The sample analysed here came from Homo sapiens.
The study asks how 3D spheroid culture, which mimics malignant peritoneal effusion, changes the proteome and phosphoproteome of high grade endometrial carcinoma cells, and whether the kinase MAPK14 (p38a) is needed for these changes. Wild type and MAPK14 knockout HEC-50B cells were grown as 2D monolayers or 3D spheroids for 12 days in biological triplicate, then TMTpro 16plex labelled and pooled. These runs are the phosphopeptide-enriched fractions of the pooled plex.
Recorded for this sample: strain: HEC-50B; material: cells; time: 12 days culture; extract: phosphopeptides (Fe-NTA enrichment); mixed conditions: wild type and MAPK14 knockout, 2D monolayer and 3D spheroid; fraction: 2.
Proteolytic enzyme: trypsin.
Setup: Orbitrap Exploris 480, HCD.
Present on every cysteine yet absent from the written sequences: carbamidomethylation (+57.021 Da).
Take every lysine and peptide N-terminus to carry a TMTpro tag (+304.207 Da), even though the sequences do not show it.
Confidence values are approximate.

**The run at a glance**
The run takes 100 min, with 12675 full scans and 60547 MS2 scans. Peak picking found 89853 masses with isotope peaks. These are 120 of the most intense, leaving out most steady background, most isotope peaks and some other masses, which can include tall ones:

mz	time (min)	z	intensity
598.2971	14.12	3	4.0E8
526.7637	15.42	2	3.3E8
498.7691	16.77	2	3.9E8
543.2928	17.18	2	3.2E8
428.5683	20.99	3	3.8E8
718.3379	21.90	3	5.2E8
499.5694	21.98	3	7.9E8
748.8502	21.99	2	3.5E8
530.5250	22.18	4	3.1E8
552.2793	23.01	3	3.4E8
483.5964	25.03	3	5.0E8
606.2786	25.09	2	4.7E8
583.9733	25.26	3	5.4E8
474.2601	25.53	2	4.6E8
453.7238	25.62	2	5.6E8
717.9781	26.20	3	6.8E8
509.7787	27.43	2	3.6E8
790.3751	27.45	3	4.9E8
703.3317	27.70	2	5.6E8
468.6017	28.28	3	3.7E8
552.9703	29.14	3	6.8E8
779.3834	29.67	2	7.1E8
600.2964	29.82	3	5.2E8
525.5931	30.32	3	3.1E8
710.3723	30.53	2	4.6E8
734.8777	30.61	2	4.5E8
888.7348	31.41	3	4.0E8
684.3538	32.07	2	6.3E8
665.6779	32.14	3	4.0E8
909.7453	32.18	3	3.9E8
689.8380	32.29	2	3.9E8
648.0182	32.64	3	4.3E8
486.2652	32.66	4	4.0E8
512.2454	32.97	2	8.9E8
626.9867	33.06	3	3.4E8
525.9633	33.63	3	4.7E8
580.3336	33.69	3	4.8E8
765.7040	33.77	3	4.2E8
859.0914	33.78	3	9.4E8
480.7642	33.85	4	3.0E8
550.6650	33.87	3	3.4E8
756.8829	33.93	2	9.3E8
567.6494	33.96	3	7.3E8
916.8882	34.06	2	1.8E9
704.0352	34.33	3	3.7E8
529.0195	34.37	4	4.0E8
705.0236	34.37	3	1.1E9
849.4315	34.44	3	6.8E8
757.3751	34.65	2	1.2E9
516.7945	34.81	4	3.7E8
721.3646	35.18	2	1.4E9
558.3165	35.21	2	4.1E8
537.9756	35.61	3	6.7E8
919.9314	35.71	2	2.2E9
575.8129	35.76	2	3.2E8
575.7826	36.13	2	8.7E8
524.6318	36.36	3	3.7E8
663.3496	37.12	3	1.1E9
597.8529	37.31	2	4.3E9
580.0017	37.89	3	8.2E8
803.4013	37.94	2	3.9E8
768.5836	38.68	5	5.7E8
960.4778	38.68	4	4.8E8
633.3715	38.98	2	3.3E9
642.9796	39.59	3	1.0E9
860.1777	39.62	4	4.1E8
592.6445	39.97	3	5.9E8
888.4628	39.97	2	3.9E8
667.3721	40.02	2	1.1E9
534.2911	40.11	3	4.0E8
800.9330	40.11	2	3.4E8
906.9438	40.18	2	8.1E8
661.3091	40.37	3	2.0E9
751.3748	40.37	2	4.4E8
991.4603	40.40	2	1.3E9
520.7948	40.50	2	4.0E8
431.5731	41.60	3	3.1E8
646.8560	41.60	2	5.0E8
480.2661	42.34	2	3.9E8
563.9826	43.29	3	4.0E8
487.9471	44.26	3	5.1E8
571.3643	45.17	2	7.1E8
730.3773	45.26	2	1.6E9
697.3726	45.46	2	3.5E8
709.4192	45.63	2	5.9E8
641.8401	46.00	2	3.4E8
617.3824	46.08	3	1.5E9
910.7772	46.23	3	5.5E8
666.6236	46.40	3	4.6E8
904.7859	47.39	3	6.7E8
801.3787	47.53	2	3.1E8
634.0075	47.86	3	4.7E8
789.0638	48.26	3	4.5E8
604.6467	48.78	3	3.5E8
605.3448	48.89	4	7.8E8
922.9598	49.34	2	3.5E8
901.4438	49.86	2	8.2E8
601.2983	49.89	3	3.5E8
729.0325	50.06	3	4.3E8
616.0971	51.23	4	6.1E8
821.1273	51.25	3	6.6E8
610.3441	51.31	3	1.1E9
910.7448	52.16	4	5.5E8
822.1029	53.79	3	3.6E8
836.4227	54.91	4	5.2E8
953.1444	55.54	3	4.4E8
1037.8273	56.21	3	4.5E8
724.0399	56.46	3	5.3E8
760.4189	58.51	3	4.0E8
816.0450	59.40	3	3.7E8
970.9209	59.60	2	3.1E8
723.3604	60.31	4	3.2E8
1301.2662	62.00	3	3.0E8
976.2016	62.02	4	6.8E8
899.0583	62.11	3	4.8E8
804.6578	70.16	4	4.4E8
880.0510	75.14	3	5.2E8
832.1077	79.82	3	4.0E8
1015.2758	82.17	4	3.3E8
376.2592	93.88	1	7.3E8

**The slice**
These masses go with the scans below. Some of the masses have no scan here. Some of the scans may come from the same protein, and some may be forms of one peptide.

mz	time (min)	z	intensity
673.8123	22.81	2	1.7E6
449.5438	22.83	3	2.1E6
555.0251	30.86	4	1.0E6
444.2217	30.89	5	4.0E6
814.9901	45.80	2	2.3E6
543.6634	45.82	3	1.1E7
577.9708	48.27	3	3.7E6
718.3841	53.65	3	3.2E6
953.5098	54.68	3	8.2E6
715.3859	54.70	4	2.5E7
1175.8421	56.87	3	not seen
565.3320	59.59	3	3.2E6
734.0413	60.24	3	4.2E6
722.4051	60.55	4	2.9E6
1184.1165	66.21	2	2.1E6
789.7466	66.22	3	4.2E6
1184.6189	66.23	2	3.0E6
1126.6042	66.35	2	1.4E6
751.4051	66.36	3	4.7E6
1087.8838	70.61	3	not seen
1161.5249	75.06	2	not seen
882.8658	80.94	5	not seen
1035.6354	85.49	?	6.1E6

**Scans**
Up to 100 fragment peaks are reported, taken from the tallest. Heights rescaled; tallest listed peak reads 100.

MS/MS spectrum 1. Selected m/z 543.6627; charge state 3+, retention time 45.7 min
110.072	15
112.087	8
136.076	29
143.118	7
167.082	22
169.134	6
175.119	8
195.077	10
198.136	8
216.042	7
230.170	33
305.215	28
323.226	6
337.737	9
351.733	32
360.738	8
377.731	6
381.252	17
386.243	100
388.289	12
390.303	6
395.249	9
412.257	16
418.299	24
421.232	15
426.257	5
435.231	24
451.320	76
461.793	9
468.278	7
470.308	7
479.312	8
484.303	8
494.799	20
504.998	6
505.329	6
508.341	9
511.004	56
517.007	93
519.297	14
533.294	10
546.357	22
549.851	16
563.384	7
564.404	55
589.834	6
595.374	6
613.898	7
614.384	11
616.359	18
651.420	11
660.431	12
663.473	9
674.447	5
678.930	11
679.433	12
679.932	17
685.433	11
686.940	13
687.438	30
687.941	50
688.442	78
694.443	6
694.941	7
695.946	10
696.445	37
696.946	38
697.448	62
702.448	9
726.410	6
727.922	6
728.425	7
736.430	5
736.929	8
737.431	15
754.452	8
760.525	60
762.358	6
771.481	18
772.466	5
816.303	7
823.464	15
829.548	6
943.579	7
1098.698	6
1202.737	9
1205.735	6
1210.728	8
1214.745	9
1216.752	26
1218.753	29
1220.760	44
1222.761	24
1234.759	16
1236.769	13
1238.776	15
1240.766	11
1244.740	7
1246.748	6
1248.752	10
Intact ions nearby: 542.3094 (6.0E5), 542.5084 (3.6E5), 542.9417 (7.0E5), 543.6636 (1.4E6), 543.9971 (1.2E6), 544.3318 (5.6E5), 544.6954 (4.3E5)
Labelled peaks: 451.320 [y1 +K], 564.404 [y2 +L], 663.473 [y3 +V], 760.525 [y4 +P], 418.299 [b1 +L], 546.357 [b2 +Q], 351.733 [b3++ +R], 435.231 [b4++ +S[Phospho]], 533.294 [b6++ +PV], 589.834 [b7++ +L], 829.548 [y5-H3PO4], 685.433 [b3-NH3], 771.481 [b4-H3PO4], 386.243 [b4-H3PO4++], 484.303 [b6-H3PO4++], 390.303 [a1], 511.004 [precursor-H3PO4+++], 112.087 [R-NH3 immonium], 305.215 [tag ion]
Putative peptide: LQRS[Phospho]PVLK
Estimated confidence: 0.99
Source protein: Capping protein, Arp2/3 and myosin-I linker protein 2 (CARMIL2, Q6F5E8)

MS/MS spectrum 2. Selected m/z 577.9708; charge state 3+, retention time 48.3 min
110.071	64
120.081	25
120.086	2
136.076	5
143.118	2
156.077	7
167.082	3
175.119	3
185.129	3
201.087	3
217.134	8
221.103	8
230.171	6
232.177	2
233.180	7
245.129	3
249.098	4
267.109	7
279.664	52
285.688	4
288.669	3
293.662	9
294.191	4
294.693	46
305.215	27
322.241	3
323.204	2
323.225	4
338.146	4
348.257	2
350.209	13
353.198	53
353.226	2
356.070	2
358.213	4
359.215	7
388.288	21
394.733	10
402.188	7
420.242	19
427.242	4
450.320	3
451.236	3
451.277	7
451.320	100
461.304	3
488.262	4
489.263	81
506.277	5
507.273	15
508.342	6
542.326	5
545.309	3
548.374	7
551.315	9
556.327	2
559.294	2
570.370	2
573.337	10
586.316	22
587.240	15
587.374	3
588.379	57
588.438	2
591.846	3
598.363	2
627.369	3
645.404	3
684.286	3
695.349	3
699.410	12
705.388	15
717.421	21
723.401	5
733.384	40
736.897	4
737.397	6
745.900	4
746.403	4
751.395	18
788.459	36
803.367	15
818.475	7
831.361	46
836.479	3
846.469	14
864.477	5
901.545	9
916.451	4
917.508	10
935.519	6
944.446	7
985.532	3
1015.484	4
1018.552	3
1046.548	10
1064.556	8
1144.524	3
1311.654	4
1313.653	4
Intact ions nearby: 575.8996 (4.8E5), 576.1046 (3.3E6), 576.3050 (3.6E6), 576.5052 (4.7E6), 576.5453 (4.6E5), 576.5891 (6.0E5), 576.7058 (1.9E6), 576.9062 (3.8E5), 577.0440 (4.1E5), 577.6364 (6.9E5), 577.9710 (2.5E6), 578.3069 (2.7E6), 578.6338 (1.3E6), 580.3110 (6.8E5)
Labelled peaks: 451.320 [y1 +K], 588.379 [y2 +H], 294.693 [y2++], 717.421 [y3 +E], 359.215 [y3++], 788.459 [y4 +A], 394.733 [y4++], 901.545 [y5 +L], 451.277 [y5++], 573.337 [y7++ +PF], 420.242 [b1 +D], 587.240 [b2 +S[Phospho]], 684.286 [b3 +P], 831.361 [b4 +F], 944.446 [b5 +L], 1015.484 [b6 +A], 1144.524 [b7 +E], 570.370 [y2-H2O], 699.410 [y3-H2O], 350.209 [y3-H2O++], 489.263 [b2-H3PO4], 586.316 [b3-H3PO4], 733.384 [b4-H3PO4], 846.469 [b5-H3PO4], 917.508 [b6-H3PO4], 1046.548 [b7-H3PO4], 803.367 [a4], 916.451 [a5], 545.309 [precursor-H3PO4+++], 185.129 [int LA], 201.087 [int AE], 217.134 [int PF-CO], 245.129 [int PF], 249.098 [int EH-H2O], 267.109 [int EH], 338.146 [int AEH], 358.213 [int PFL], 695.349 [int PFLAEH], 110.071 [H immonium], 120.081 [F immonium], 305.215 [tag ion]
Putative peptide: DS[Phospho]PFLAEHK
Estimated confidence: 0.99
Source protein: Liprin-beta-2 (PPFIBP2, Q8ND30)

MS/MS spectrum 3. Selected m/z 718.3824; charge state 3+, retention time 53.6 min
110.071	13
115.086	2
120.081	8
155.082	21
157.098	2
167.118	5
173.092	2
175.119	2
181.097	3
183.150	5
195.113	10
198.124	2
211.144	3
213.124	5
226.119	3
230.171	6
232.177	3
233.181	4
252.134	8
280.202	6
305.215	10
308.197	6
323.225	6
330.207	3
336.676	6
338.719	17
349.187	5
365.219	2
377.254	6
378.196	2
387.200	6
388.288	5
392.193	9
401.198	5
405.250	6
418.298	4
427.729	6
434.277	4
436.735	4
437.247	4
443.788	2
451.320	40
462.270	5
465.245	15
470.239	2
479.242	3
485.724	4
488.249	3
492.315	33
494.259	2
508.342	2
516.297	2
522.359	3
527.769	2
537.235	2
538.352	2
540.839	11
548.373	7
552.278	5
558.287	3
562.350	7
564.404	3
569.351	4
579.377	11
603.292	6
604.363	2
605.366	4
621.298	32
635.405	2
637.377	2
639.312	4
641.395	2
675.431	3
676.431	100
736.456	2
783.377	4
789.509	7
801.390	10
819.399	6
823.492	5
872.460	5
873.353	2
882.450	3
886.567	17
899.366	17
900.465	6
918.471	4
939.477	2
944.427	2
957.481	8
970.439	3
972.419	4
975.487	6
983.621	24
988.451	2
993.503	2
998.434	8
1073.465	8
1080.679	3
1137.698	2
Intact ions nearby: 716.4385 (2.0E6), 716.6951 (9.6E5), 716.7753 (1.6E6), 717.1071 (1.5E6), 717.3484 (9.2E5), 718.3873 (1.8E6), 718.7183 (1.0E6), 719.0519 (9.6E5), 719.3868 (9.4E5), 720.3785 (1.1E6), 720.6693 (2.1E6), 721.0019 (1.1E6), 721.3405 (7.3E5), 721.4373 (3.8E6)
Labelled peaks: 451.320 [y1 +K], 579.377 [y2 +Q], 676.431 [y3 +P], 338.719 [y3++], 789.509 [y4 +L], 886.567 [y5 +P], 443.788 [y5++], 983.621 [y6 +P], 492.315 [y6++], 1080.679 [y7 +P], 540.839 [y7++], 1137.698 [y8 +G], 569.351 [y8++], 465.245 [b1 +C], 552.278 [b2 +S], 1073.465 [b7], 562.350 [y2-NH3], 330.207 [y3-NH3++], 621.298 [b3-H3PO4], 819.399 [b5-H3PO4], 899.366 [b5-H2O], 918.471 [b6-H3PO4], 998.434 [b6-H2O], 975.487 [b7-H3PO4], 437.247 [a1], 155.082 [int GP], 157.098 [int VG], 167.118 [int PP-CO], 183.150 [int PL-CO], 195.113 [int PP], 198.124 [int PQ-CO], 211.144 [int PL], 226.119 [int PQ], 252.134 [int GPP], 308.197 [int PPL], 349.187 [int GPPP], 405.250 [int PPPL], 305.215 [tag ion]
Putative peptide: CSS[Phospho]PTVGPPPLPQK
Estimated confidence: 0.98
Source protein: Liprin-beta-2 (PPFIBP2, Q8ND30)

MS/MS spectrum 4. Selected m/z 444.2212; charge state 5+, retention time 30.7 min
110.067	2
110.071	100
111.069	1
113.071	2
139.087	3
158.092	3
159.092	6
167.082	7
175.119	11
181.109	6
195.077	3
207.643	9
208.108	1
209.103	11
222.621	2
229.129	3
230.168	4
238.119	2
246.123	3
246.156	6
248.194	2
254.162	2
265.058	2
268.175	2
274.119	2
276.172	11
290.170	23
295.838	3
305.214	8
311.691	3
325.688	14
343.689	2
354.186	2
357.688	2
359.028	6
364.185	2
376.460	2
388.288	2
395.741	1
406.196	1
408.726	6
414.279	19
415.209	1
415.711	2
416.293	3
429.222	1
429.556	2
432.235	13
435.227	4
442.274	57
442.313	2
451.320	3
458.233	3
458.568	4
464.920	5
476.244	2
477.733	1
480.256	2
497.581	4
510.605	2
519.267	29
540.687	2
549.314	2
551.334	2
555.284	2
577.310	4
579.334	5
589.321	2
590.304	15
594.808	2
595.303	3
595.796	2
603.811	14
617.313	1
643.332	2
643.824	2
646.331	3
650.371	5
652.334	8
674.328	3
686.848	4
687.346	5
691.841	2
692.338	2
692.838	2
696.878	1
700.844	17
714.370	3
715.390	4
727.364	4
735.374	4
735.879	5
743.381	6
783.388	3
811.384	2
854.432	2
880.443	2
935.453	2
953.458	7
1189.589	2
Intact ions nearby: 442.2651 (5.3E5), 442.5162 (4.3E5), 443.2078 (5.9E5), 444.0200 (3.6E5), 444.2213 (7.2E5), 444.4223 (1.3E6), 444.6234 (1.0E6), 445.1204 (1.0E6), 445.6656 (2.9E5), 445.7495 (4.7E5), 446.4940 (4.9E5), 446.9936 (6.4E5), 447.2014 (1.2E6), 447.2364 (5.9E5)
Labelled peaks: 175.119 [y1 +R], 246.156 [y2 +A], 432.235 [y3 +W], 519.267 [y4 +S], 590.304 [y5 +A], 727.364 [y6 +H], 364.185 [y6++], 953.458 [y8 +PE], 555.284 [y9++ +R], 603.811 [y10++ +P], 652.334 [y11++ +P], 435.227 [y11+++], 442.274 [b1 +H], 579.334 [b2 +H], 290.170 [b2++], 650.371 [b3 +A], 325.688 [b3++], 497.581 [b10+++], 158.092 [y1-NH3], 229.129 [y2-NH3], 415.209 [y3-NH3], 208.108 [y3-NH3++], 935.453 [y8-H2O], 1189.589 [y10-NH3], 594.808 [y10-H2O++], 643.332 [y11-H2O++], 643.824 [y11-NH3++], 686.848 [y12-H3PO4++], 735.374 [y13-H3PO4++], 408.726 [b5-H3PO4++], 696.878 [b10-H3PO4++], 414.279 [a1], 551.334 [a2], 181.109 [int HA-CO], 209.103 [int HA], 246.123 [int SW-CO], 254.162 [int PR], 265.058 [int PS[Phospho]], 274.119 [int SW], 480.256 [int PRPE], 577.310 [int PPRPE], 617.313 [int PRPEH], 714.370 [int PPRPEH], 110.071 [H immonium], 159.092 [W immonium], 305.214 [tag ion], 687.346 [y12-H3PO4++ isotope], 735.879 [y13-H3PO4++ isotope]
Putative peptide: HHAPS[Phospho]PPRPEHASWAR
Estimated confidence: 0.99
Source protein: FHF complex subunit HOOK-interacting protein 1B (FHIP1B, Q8N612)

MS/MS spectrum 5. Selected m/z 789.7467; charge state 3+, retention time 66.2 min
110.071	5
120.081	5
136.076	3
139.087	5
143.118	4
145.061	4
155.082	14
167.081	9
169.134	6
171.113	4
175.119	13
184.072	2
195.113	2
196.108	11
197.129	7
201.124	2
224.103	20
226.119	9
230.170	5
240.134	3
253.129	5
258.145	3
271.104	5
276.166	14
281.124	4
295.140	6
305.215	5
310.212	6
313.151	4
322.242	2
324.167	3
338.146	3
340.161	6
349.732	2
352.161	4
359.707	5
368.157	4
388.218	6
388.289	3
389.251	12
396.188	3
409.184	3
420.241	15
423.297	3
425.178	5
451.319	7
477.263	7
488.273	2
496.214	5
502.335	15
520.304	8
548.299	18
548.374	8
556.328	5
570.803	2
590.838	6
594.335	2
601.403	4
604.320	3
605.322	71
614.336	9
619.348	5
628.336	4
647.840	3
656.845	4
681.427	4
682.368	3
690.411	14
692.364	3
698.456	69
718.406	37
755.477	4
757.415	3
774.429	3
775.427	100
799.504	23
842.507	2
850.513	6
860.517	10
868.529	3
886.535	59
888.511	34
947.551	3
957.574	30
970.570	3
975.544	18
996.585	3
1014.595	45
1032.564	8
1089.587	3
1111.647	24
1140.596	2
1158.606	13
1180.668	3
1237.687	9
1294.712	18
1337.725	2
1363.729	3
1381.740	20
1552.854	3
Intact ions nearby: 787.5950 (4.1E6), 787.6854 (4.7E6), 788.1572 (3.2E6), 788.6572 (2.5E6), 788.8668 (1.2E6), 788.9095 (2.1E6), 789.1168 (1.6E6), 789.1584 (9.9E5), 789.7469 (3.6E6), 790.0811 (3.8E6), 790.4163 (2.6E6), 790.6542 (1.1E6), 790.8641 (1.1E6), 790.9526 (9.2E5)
Labelled peaks: 175.119 [y1 +R], 276.166 [y2 +T], 389.251 [y3 +L], 502.335 [y4 +L], 601.403 [y5 +V], 698.456 [y6 +P], 349.732 [y6++], 799.504 [y7 +T], 886.535 [y8 +S], 957.574 [y9 +A], 1014.595 [y10 +G], 1111.647 [y11 +P], 556.328 [y11++], 420.241 [b1 +D], 477.263 [b2 +G], 548.299 [b3 +A], 605.322 [b4 +G], 718.406 [b5 +L], 775.427 [b6 +G], 888.511 [b7 +L], 975.544 [b8 +S], 1032.564 [b9 +G], 1089.587 [b10 +G], 681.427 [y6-NH3], 868.529 [y8-H2O], 996.585 [y10-H2O], 1180.668 [y12-H3PO4], 590.838 [y12-H3PO4++], 1237.687 [y13-H3PO4], 619.348 [y13-H3PO4++], 1294.712 [y14-H3PO4], 1381.740 [y15-H3PO4], 757.415 [b6-H2O], 1158.606 [b11-H3PO4], 520.304 [a3], 690.411 [a5], 860.517 [a7], 947.551 [a8], 143.118 [int GL-CO], 145.061 [int SG], 155.082 [int PG], 169.134 [int PV-CO], 171.113 [int GL], 197.129 [int PV], 201.124 [int LS], 226.119 [int PGA], 240.134 [int GLS-H2O], 258.145 [int GLS], 310.212 [int PVL], 313.151 [int PGAS], 423.297 [int PVLL], 305.215 [tag ion]
Putative peptide: DGAGLGLSGGS[Phospho]PGASTPVLLTR
Estimated confidence: 0.99
Source protein: FHF complex subunit HOOK-interacting protein 1B (FHIP1B, Q8N612)

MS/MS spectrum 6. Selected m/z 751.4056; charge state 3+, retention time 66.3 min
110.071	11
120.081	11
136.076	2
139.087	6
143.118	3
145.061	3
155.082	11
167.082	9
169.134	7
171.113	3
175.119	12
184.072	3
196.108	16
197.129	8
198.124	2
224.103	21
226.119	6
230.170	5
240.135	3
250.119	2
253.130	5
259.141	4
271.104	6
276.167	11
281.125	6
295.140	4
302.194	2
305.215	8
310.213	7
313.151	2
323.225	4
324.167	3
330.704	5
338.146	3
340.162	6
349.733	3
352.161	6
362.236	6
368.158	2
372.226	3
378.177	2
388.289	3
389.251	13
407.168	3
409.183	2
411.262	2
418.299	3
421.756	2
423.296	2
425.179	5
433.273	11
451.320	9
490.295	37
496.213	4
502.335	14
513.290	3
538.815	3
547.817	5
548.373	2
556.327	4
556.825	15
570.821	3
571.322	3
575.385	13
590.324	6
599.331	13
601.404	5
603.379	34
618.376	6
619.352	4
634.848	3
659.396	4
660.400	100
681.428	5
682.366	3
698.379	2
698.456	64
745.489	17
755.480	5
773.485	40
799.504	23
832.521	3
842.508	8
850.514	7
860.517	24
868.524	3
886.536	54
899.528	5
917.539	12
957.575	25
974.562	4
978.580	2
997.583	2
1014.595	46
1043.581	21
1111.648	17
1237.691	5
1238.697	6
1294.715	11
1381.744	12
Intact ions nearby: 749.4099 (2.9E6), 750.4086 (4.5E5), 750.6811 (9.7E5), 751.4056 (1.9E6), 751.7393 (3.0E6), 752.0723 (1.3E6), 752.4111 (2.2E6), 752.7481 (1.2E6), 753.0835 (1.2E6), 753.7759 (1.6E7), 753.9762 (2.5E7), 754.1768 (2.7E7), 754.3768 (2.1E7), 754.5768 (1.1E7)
Against scan 5, this peptide measures about 115.02 Da lighter. Shared peaks include that scan's y6, y6++, y7, y8, y9, y10, y11 and y11++. Shifted by that mass: scan 5's b2 to 362.236 (b1 here), b3 to 433.273 (b2 here), b4 to 490.295 (b3 here), b5 to 603.379 (b4 here), b6 to 660.400 (b5 here).
Labelled peaks: 175.119 [y1 +R], 276.167 [y2 +T], 389.251 [y3 +L], 502.335 [y4 +L], 601.404 [y5 +V], 698.456 [y6 +P], 349.733 [y6++], 799.504 [y7 +T], 886.536 [y8 +S], 957.575 [y9 +A], 1014.595 [y10 +G], 1111.648 [y11 +P], 556.327 [y11++], 362.236 [b1 +G], 433.273 [b2 +A], 490.295 [b3 +G], 603.379 [b4 +L], 660.400 [b5 +G], 773.485 [b6 +L], 860.517 [b7 +S], 917.539 [b8 +G], 974.562 [b9 +G], 259.141 [y2-NH3], 372.226 [y3-NH3], 681.428 [y6-NH3], 868.524 [y8-H2O], 547.817 [y11-NH3++], 1237.691 [y13-H3PO4], 619.352 [y13-H3PO4++], 1294.715 [y14-H3PO4], 1381.744 [y15-H3PO4], 755.480 [b6-H2O], 842.508 [b7-H2O], 899.528 [b8-H2O], 1043.581 [b10-H3PO4], 575.385 [a4], 745.489 [a6], 832.521 [a7], 143.118 [int GL-CO], 145.061 [int SG], 155.082 [int PG], 169.134 [int PV-CO], 171.113 [int GL], 197.129 [int PV], 226.119 [int PGA], 310.213 [int PVL], 313.151 [int PGAS], 411.262 [int TPVL], 423.296 [int PVLL], 305.215 [tag ion], 1238.697 [y13-H3PO4 isotope]
Putative peptide: GAGLGLSGGS[Phospho]PGASTPVLLTR
Estimated confidence: 0.99
Source protein: FHF complex subunit HOOK-interacting protein 1B (FHIP1B, Q8N612)

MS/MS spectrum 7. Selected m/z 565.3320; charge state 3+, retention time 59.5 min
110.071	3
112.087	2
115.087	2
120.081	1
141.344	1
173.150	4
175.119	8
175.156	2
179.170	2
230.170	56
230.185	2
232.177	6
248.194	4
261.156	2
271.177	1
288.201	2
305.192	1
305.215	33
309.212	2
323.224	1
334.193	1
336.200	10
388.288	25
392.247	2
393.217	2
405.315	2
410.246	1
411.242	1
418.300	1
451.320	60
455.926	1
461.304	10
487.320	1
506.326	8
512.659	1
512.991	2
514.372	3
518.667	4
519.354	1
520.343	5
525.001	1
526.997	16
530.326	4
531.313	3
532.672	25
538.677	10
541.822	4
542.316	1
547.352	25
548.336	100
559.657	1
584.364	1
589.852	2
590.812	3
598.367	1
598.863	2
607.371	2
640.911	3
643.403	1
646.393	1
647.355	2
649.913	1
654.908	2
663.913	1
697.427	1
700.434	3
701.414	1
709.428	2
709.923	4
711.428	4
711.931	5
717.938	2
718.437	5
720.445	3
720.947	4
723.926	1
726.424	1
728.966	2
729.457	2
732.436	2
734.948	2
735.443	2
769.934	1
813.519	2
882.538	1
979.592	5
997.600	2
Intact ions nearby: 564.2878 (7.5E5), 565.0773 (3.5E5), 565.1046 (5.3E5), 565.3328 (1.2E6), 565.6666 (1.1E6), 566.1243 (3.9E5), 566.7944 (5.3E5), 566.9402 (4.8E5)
Labelled peaks: 175.119 [y1 +R], 288.201 [y2 +L], 514.372 [y4 +LL], 700.434 [y6 +GE], 813.519 [y7 +L], 309.212 [b2++ +RR], 590.812 [b7++], 647.355 [b8++ +L], 271.177 [y2-NH3], 882.538 [y8-H3PO4], 979.592 [y9-H3PO4], 392.247 [b4-H3PO4++], 541.822 [b7-H3PO4++], 598.367 [b8-H3PO4++], 654.908 [b9-H3PO4++], 532.672 [precursor-H3PO4+++], 559.657 [precursor-NH3+++], 112.087 [R-NH3 immonium], 305.215 [tag ion], 598.863 [b8-H3PO4++ isotope]
Putative peptide: RRPS[Phospho]LGELLLR
Estimated confidence: 0.90
Source protein: FHF complex subunit HOOK-interacting protein 1B (FHIP1B, Q8N612)

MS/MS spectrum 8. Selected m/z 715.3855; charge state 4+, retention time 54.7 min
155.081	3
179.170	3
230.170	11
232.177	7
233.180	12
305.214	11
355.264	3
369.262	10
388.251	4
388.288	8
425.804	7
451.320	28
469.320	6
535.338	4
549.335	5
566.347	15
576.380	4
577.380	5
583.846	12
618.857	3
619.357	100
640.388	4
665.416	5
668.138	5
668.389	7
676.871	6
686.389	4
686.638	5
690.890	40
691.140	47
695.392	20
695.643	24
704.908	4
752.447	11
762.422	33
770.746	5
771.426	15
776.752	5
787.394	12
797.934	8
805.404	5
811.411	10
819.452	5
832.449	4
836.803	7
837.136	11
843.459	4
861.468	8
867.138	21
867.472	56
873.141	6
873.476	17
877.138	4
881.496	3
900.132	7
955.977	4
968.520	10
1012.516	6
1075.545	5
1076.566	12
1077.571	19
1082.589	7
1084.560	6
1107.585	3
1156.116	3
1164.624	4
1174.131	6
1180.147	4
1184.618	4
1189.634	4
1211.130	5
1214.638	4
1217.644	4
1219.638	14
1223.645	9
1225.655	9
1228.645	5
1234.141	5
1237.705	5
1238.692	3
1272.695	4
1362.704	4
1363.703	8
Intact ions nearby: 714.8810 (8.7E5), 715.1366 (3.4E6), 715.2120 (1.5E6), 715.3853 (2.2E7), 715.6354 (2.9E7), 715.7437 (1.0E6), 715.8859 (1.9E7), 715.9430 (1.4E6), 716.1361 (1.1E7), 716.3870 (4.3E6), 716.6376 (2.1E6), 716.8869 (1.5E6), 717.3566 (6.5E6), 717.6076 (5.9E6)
Labelled peaks: 451.320 [y1 +K], 566.347 [y2 +D], 665.416 [y3 +V], 752.447 [y4 +S], 881.496 [y5 +E], 968.520 [y6 +S], 1237.705 [y8 +LR], 619.357 [y8++], 676.871 [y9++ +D], 797.934 [y11++ +LE], 369.262 [b1++ +K], 425.804 [b2++ +L], 469.320 [b3++ +S], 549.335 [b4++ +C], 811.411 [b8++], 832.449 [y12-H3PO4++], 955.977 [y14-H3PO4++], 1012.516 [y15-H3PO4++], 583.846 [b5-H3PO4++], 640.388 [b6-H3PO4++], 704.908 [b7-H3PO4++], 762.422 [b8-H3PO4++], 690.890 [precursor-H3PO4++++], 305.214 [tag ion], 691.140 [precursor-H3PO4++++ isotope]
Putative peptide: KLSCS[Phospho]LEDLRSESVDK
Estimated confidence: 0.99
Source protein: Liprin-beta-2 (PPFIBP2, Q8ND30)

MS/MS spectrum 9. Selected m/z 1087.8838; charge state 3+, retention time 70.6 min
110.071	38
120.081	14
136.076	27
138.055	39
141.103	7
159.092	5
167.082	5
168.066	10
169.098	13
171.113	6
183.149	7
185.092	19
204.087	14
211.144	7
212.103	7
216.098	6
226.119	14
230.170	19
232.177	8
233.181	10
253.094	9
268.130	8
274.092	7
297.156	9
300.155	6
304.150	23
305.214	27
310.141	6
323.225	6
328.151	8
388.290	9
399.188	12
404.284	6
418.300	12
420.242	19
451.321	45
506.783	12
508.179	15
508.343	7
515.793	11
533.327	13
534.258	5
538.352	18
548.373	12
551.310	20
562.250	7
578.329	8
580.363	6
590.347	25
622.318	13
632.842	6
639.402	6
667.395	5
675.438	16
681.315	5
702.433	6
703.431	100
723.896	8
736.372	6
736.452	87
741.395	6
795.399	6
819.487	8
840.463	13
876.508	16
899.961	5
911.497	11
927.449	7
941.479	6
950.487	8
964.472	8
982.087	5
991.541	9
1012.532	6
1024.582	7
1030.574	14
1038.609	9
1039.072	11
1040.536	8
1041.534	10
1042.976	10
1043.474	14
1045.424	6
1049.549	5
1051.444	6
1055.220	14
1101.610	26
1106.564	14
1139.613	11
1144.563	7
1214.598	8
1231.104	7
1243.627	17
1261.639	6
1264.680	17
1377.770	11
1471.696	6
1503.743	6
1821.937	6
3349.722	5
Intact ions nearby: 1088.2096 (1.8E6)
Labelled peaks: 451.321 [y1 +K], 538.352 [y2 +S], 639.402 [y3 +T], 736.452 [y4 +P], 420.242 [b1 +D], 533.327 [b2 +L], 590.347 [b3 +G], 703.431 [b4 +L], 1030.574 [b7 +PTE], 1101.610 [b8 +A], 1264.680 [b9 +Y], 1377.770 [b10 +I], 1821.937 [b14], 1144.563 [b18++], 819.487 [y5-H3PO4], 876.508 [y6-H3PO4], 991.541 [y7-H3PO4], 1106.564 [y8-H3PO4], 1243.627 [y9-H3PO4], 622.318 [y9-H3PO4++], 736.372 [y11-H3PO4++], 950.487 [y15-H3PO4++], 1231.104 [y20-H3PO4++], 1214.598 [b20-H3PO4++], 675.438 [a4], 1055.220 [precursor-H3PO4+++], 171.113 [int LG], 183.149 [int LP-CO], 211.144 [int LP], 253.094 [int HD], 310.141 [int PTE-H2O], 328.151 [int PTE], 399.188 [int PTEA], 562.250 [int PTEAY], 110.071 [H immonium], 136.076 [Y immonium], 305.214 [tag ion]
Putative peptide: DLGLPTEAYISVEEVHDDGT[Phospho]PTSK
Estimated confidence: 0.90
Source protein: 26S proteasome non-ATPase regulatory subunit 7 (PSMD7, P51665)

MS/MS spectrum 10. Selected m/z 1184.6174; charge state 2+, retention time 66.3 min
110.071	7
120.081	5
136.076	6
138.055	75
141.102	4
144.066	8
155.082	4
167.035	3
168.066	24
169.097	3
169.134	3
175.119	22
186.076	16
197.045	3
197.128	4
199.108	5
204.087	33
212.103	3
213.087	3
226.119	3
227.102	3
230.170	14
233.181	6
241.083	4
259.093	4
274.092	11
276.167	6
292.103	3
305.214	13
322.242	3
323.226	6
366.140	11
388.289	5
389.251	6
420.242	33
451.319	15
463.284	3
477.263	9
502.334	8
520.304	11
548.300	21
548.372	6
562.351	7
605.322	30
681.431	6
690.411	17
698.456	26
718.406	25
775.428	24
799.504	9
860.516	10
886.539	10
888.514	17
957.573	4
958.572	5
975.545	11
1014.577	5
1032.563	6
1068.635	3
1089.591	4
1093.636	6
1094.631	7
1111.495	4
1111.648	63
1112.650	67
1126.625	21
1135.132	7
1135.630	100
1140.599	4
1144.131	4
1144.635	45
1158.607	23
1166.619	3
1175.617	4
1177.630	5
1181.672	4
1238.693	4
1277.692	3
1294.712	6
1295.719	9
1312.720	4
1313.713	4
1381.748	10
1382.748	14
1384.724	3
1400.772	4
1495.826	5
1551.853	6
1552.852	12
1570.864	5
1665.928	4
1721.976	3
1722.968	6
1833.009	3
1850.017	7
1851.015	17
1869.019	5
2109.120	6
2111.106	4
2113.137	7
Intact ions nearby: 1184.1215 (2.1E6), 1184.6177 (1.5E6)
Labelled peaks: 175.119 [y1 +R], 276.167 [y2 +T], 389.251 [y3 +L], 502.334 [y4 +L], 698.456 [y6 +PV], 799.504 [y7 +T], 886.539 [y8 +S], 957.573 [y9 +A], 1111.648 [y11 +PG], 420.242 [b1 +D], 477.263 [b2 +G], 548.300 [b3 +A], 605.322 [b4 +G], 718.406 [b5 +L], 775.428 [b6 +G], 888.514 [b7 +L], 975.545 [b8 +S], 1032.563 [b9 +G], 1089.591 [b10 +G], 681.431 [y6-NH3], 1093.636 [y11-H2O], 1094.631 [y11-NH3], 1294.712 [y14-H3PO4], 1381.748 [y15-H3PO4], 1551.853 [y17-H3PO4], 1850.017 [y21-H3PO4], 1158.607 [b11-H3PO4], 520.304 [a3], 690.411 [a5], 860.516 [a7], 1135.132 [precursor-H3PO4++], 226.119 [int PGA], 305.214 [tag ion], 958.572 [y9 isotope], 1112.650 [y11 isotope], 1135.630 [precursor-H3PO4++ isotope], 1295.719 [y14-H3PO4 isotope], 1382.748 [y15-H3PO4 isotope], 1552.852 [y17-H3PO4 isotope], 1851.015 [y21-H3PO4 isotope]
Putative peptide: DGAGLGLSGGS[Phospho]PGASTPVLLTR isolated at M+1
Estimated confidence: 0.99
Source protein: FHF complex subunit HOOK-interacting protein 1B (FHIP1B, Q8N612)

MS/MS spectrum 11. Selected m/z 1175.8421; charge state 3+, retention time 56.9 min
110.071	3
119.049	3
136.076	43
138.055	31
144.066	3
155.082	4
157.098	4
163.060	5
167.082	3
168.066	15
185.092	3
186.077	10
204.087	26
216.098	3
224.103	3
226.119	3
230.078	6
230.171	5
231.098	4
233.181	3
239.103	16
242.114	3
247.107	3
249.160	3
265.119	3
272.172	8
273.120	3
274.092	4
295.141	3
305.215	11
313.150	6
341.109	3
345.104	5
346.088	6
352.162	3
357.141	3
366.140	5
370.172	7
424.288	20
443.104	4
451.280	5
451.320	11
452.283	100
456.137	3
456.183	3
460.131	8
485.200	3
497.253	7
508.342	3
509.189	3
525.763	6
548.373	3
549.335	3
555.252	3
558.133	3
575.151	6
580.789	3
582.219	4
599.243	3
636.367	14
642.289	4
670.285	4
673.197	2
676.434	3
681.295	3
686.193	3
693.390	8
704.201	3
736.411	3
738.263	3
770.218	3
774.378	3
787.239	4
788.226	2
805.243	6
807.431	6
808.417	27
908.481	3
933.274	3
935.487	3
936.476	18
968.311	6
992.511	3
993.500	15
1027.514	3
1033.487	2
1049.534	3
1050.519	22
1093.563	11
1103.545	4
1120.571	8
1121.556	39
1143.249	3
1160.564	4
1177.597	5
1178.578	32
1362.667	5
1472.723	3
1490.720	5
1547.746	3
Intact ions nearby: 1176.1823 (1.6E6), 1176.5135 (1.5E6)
Labelled peaks: 239.103 [y2 +YG], 452.283 [b1 +F], 549.335 [b2 +P], 636.367 [b3 +S], 693.390 [b4 +G], 808.417 [b5 +N[Deamidated]], 936.476 [b6 +Q], 993.500 [b7 +G], 1050.519 [b8 +G], 1121.556 [b9 +A], 1178.578 [b10 +G], 1362.667 [b12 +PS], 1490.720 [b13 +Q], 1547.746 [b14 +G], 1033.487 [b8-NH3], 1103.545 [b9-H2O], 1160.564 [b10-H2O], 1472.723 [b13-H2O], 424.288 [a1], 908.481 [a6], 1093.563 [a9], 155.082 [int GP], 157.098 [int PS-CO], 167.082 [int PS-H2O], 185.092 [int PS], 216.098 [int SQ], 224.103 [int PSG-H2O], 226.119 [int AGP], 230.078 [int DN], 231.098 [int TE], 242.114 [int PSG], 247.107 [int YT-H2O], 265.119 [int YT], 273.120 [int SQG], 295.141 [int PSQ-H2O], 313.150 [int PSQ], 345.104 [int DND], 346.088 [int DDD], 357.141 [int PSGN[Deamidated]], 370.172 [int GPSQ], 460.131 [int DNDD], 485.200 [int PSGN[Deamidated]Q], 509.189 [int YTED], 136.076 [Y immonium], 305.215 [tag ion]
Putative peptide: FPSGN[Deamidated]QGGAGPSQGSGGGTGGSVYTEDNDDDLYG
Estimated confidence: 0.80
Close rivals: FPSGNQ[Deamidated]GGAGPSQGSGGGTGGSVYTEDNDDDLYG [0.10]
Source protein: Transitional endoplasmic reticulum ATPase (VCP, P55072)

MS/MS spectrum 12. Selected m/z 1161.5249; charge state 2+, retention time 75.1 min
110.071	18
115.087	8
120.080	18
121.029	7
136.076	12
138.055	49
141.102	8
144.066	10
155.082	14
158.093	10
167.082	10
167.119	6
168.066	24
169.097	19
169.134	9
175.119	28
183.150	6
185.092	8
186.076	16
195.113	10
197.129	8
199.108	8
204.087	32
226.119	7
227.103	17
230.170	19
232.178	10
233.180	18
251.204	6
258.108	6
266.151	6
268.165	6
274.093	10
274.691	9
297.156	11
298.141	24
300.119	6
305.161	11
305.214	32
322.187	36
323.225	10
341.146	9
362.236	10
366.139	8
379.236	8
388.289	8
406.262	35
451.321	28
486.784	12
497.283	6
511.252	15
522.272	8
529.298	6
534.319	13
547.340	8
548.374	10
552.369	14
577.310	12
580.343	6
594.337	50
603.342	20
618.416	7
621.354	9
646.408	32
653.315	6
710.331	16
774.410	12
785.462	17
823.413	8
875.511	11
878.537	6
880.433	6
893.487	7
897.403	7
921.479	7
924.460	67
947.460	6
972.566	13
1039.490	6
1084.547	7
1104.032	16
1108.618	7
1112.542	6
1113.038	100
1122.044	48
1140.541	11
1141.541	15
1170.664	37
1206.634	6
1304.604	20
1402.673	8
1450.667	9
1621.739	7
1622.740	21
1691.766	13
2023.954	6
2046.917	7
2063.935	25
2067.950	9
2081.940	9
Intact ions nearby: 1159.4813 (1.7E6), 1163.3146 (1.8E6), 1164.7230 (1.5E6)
Labelled peaks: 175.119 [y1 +R], 322.187 [y2 +F], 522.272 [y4 +AE], 653.315 [y5 +M], 710.331 [y6 +G], 823.413 [y7 +L], 924.460 [y8 +T], 1039.490 [y9 +D], 1140.541 [y10 +T], 1450.667 [y12 +FY], 1621.739 [y14 +GN], 406.262 [b1 +T], 534.319 [b2 +Q], 158.093 [y1-NH3], 305.161 [y2-NH3], 603.342 [b3-H3PO4], 774.410 [b5-H3PO4], 921.479 [b6-H3PO4], 1084.547 [b7-H3PO4], 1112.542 [precursor-H3PO4++], 120.080 [F immonium], 136.076 [Y immonium], 305.214 [tag ion]
Putative peptide: TQS[Phospho]GNFYTDTLGMAEFR
Estimated confidence: 0.99
Source protein: Liprin-beta-2 (PPFIBP2, Q8ND30)

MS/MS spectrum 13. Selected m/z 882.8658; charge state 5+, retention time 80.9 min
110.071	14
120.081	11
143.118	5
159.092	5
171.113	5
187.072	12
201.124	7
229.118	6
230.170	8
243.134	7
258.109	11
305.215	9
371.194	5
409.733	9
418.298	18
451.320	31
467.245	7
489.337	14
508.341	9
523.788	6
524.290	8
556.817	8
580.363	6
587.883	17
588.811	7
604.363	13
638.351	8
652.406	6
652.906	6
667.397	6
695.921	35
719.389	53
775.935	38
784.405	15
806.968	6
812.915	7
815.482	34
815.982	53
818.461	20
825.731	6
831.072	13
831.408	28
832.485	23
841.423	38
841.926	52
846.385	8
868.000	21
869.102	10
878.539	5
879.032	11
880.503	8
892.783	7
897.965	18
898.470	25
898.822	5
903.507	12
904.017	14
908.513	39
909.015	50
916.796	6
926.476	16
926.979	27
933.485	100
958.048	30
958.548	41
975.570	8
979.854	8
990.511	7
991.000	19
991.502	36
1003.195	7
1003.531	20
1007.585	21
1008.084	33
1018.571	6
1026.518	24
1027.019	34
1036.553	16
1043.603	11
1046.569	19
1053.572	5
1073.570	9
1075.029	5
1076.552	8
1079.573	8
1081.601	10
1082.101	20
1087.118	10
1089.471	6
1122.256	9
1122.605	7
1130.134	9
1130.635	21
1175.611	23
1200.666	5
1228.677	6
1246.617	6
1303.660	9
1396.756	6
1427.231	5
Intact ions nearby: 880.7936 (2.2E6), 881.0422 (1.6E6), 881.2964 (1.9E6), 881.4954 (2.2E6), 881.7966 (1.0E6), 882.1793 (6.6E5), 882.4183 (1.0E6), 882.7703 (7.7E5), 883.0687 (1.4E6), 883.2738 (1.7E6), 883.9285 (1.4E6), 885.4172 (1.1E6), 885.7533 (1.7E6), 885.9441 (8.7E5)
Labelled peaks: 451.320 [y1 +K], 587.883 [y8++], 652.406 [y9++ +E], 695.921 [y10++ +S], 775.935 [y11++ +C], 832.485 [y12++ +L], 868.000 [y13++ +A], 903.507 [y14++ +A], 1081.601 [y18++], 1003.195 [y26+++], 418.298 [b1 +L], 489.337 [b2 +A], 604.363 [b3 +D], 719.389 [b4 +D], 818.461 [b5 +V], 933.485 [b6 +D], 1046.569 [b7 +L], 1175.611 [b8 +E], 1303.660 [b9 +Q], 1075.029 [b17++], 831.072 [b21+++], 1018.571 [a7], 371.194 [int LEQ], 110.071 [H immonium], 305.215 [tag ion], 652.906 [y9++ isotope], 831.408 [b21+++ isotope], 904.017 [y14++ isotope], 1003.531 [y26+++ isotope], 1082.101 [y18++ isotope]
Putative peptide: LADDVDLEQVANETHGHVGADLAALCSEAALQAIRK isolated at M+1
Estimated confidence: 0.80
Close rivals: none of these [0.20]
Source protein: Transitional endoplasmic reticulum ATPase (VCP, P55072), if the peptide is right

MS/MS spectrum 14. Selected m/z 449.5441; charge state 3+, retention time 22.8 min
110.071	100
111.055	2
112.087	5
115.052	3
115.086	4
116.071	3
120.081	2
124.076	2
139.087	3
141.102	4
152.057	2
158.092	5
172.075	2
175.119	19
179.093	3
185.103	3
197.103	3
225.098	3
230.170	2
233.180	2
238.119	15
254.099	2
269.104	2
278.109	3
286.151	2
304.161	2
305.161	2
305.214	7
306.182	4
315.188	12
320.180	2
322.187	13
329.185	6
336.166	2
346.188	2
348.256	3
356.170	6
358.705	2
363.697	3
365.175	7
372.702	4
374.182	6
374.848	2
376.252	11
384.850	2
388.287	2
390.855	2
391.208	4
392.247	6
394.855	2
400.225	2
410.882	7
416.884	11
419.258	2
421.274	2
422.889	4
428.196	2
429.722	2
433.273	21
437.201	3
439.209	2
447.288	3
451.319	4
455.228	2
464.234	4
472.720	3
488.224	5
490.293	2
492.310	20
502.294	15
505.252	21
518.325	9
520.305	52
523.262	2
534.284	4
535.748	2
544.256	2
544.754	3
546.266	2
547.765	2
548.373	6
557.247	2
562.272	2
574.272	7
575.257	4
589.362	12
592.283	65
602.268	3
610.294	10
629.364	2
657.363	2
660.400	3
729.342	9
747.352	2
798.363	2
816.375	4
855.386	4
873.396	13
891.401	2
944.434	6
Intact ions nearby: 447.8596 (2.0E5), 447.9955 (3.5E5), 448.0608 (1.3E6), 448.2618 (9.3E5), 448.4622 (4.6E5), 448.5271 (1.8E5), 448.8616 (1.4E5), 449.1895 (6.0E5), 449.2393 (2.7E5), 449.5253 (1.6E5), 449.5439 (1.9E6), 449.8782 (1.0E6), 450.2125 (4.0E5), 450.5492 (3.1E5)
Labelled peaks: 175.119 [y1 +R], 322.187 [y2 +F], 376.252 [b1 +A], 433.273 [b2 +G], 520.305 [b3 +S], 657.363 [b4 +H], 329.185 [b4++], 372.702 [b5++ +S], 429.722 [b6++ +N], 158.092 [y1-NH3], 305.161 [y2-NH3], 391.208 [y3-H3PO4], 505.252 [y4-H3PO4], 592.283 [y5-H3PO4], 729.342 [y6-H3PO4], 365.175 [y6-H3PO4++], 816.375 [y7-H3PO4], 873.396 [y8-H3PO4], 437.201 [y8-H3PO4++], 502.294 [b3-H2O], 320.180 [b4-H2O++], 363.697 [b5-H2O++], 464.234 [b7-H3PO4++], 348.256 [a1], 492.310 [a3], 416.884 [precursor-H3PO4+++], 197.103 [int SH-CO], 225.098 [int SH], 110.071 [H immonium], 112.087 [R-NH3 immonium], 120.081 [F immonium], 305.214 [tag ion]
Putative peptide: AGSHSNS[Phospho]FR
Estimated confidence: 0.98
Source protein: Receptor-type tyrosine-protein phosphatase alpha (PTPRA, P18433)

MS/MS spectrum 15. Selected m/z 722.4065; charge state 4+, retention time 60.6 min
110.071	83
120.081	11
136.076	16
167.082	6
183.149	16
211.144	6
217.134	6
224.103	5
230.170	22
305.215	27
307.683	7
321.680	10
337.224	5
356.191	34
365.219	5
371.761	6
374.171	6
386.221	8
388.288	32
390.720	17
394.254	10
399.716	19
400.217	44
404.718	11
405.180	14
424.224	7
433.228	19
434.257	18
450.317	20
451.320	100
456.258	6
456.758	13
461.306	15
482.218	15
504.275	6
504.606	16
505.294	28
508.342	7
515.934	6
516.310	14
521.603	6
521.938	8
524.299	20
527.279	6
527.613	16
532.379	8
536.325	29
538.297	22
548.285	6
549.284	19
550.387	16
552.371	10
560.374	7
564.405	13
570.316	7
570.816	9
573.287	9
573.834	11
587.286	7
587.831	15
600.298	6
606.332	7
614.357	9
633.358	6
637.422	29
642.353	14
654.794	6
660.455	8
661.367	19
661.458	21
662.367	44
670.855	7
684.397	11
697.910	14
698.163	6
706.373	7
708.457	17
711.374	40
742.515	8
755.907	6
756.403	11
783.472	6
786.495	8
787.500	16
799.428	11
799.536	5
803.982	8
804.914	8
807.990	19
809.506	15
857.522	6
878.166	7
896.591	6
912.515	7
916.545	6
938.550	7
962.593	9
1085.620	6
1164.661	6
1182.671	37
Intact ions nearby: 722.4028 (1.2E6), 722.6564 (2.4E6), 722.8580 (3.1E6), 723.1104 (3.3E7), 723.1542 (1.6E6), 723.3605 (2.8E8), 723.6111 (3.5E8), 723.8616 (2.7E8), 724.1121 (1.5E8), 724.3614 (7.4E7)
Labelled peaks: 451.320 [y1 +K], 550.387 [y2 +V], 637.422 [y3 +S], 708.457 [y4 +A], 809.506 [y5 +T], 938.550 [y6 +E], 1085.620 [y7 +F], 1182.671 [y8 +P], 807.990 [y9++ +K], 857.522 [y10++ +V], 962.593 [y12++ +PL], 434.257 [b1 +E], 505.294 [b2 +A], 642.353 [b3 +H], 321.680 [b3++], 405.180 [b4++ +S[Phospho]], 482.218 [b6++ +PG], 587.286 [b8++ +PL], 532.379 [y2-H2O], 1164.661 [y8-H2O], 711.374 [b4-H3PO4], 356.191 [b4-H3PO4++], 404.718 [b5-H3PO4++], 433.228 [b6-H3PO4++], 538.297 [b8-H3PO4++], 587.831 [b9-H3PO4++], 803.982 [b10-H3PO4++], 614.357 [a3], 697.910 [precursor-H3PO4++++], 183.149 [int PL-CO], 211.144 [int PL], 365.219 [int PGPL], 374.171 [int PFE], 742.515 [int PLVK], 896.591 [int PGPLVK], 110.071 [H immonium], 120.081 [F immonium], 305.215 [tag ion], 698.163 [precursor-H3PO4++++ isotope]
Putative peptide: EAHS[Phospho]PGPLVKPFETASVK
Estimated confidence: 0.99
Source protein: Homeobox protein MSX-2 (MSX2, P35548)

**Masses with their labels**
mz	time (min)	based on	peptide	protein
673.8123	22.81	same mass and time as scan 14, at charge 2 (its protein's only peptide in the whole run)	AGSHSNS[Phospho]FR	PTPRA (rests on one peptide)
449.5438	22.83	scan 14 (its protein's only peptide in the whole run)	AGSHSNS[Phospho]FR	PTPRA (rests on one peptide)
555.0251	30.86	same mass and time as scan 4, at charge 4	HHAPS[Phospho]PPRPEHASWAR	FHIP1B
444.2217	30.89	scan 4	HHAPS[Phospho]PPRPEHASWAR	FHIP1B
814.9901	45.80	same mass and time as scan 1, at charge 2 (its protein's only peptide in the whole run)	LQRS[Phospho]PVLK	CARMIL2 (rests on one peptide)
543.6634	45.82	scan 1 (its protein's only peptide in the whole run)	LQRS[Phospho]PVLK	CARMIL2 (rests on one peptide)
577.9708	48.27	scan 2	DS[Phospho]PFLAEHK	PPFIBP2
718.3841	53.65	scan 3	CSS[Phospho]PTVGPPPLPQK	PPFIBP2
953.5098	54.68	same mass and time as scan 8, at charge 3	KLSCS[Phospho]LEDLRSESVDK	PPFIBP2
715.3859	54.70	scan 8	KLSCS[Phospho]LEDLRSESVDK	PPFIBP2
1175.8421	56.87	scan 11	FPSGN[Deamidated]QGGAGPSQGSGGGTGGSVYTEDNDDDLYG (site uncertain)	VCP
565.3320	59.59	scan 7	RRPS[Phospho]LGELLLR	FHIP1B
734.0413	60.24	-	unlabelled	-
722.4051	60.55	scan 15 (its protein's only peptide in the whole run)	EAHS[Phospho]PGPLVKPFETASVK	MSX2 (rests on one peptide)
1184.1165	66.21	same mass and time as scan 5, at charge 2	DGAGLGLSGGS[Phospho]PGASTPVLLTR	FHIP1B
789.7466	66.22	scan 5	DGAGLGLSGGS[Phospho]PGASTPVLLTR	FHIP1B
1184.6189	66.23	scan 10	DGAGLGLSGGS[Phospho]PGASTPVLLTR isolated at M+1	FHIP1B
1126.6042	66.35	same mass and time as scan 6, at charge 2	GAGLGLSGGS[Phospho]PGASTPVLLTR	FHIP1B
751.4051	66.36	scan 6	GAGLGLSGGS[Phospho]PGASTPVLLTR	FHIP1B
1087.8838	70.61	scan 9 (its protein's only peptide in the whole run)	DLGLPTEAYISVEEVHDDGT[Phospho]PTSK	PSMD7 (rests on one peptide)
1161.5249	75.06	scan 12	TQS[Phospho]GNFYTDTLGMAEFR	PPFIBP2
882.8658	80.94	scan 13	LADDVDLEQVANETHGHVGADLAALCSEAALQAIRK isolated at M+1 (uncertain)	VCP, if the peptide is right
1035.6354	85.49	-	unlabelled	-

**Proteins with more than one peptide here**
- Scans 2, 3, 8 and 12: 4 peptides of Liprin-beta-2 (PPFIBP2, Q8ND30). These scans cover residues 361-374, 383-398, 413-421 and 510-526 of its 876 residues.
- Scans 4, 5, 6, 7 and 10: 4 peptides of FHF complex subunit HOOK-interacting protein 1B (FHIP1B, Q8N612). These scans cover residues 463-478, 856-866 and 887-908 of its 972 residues.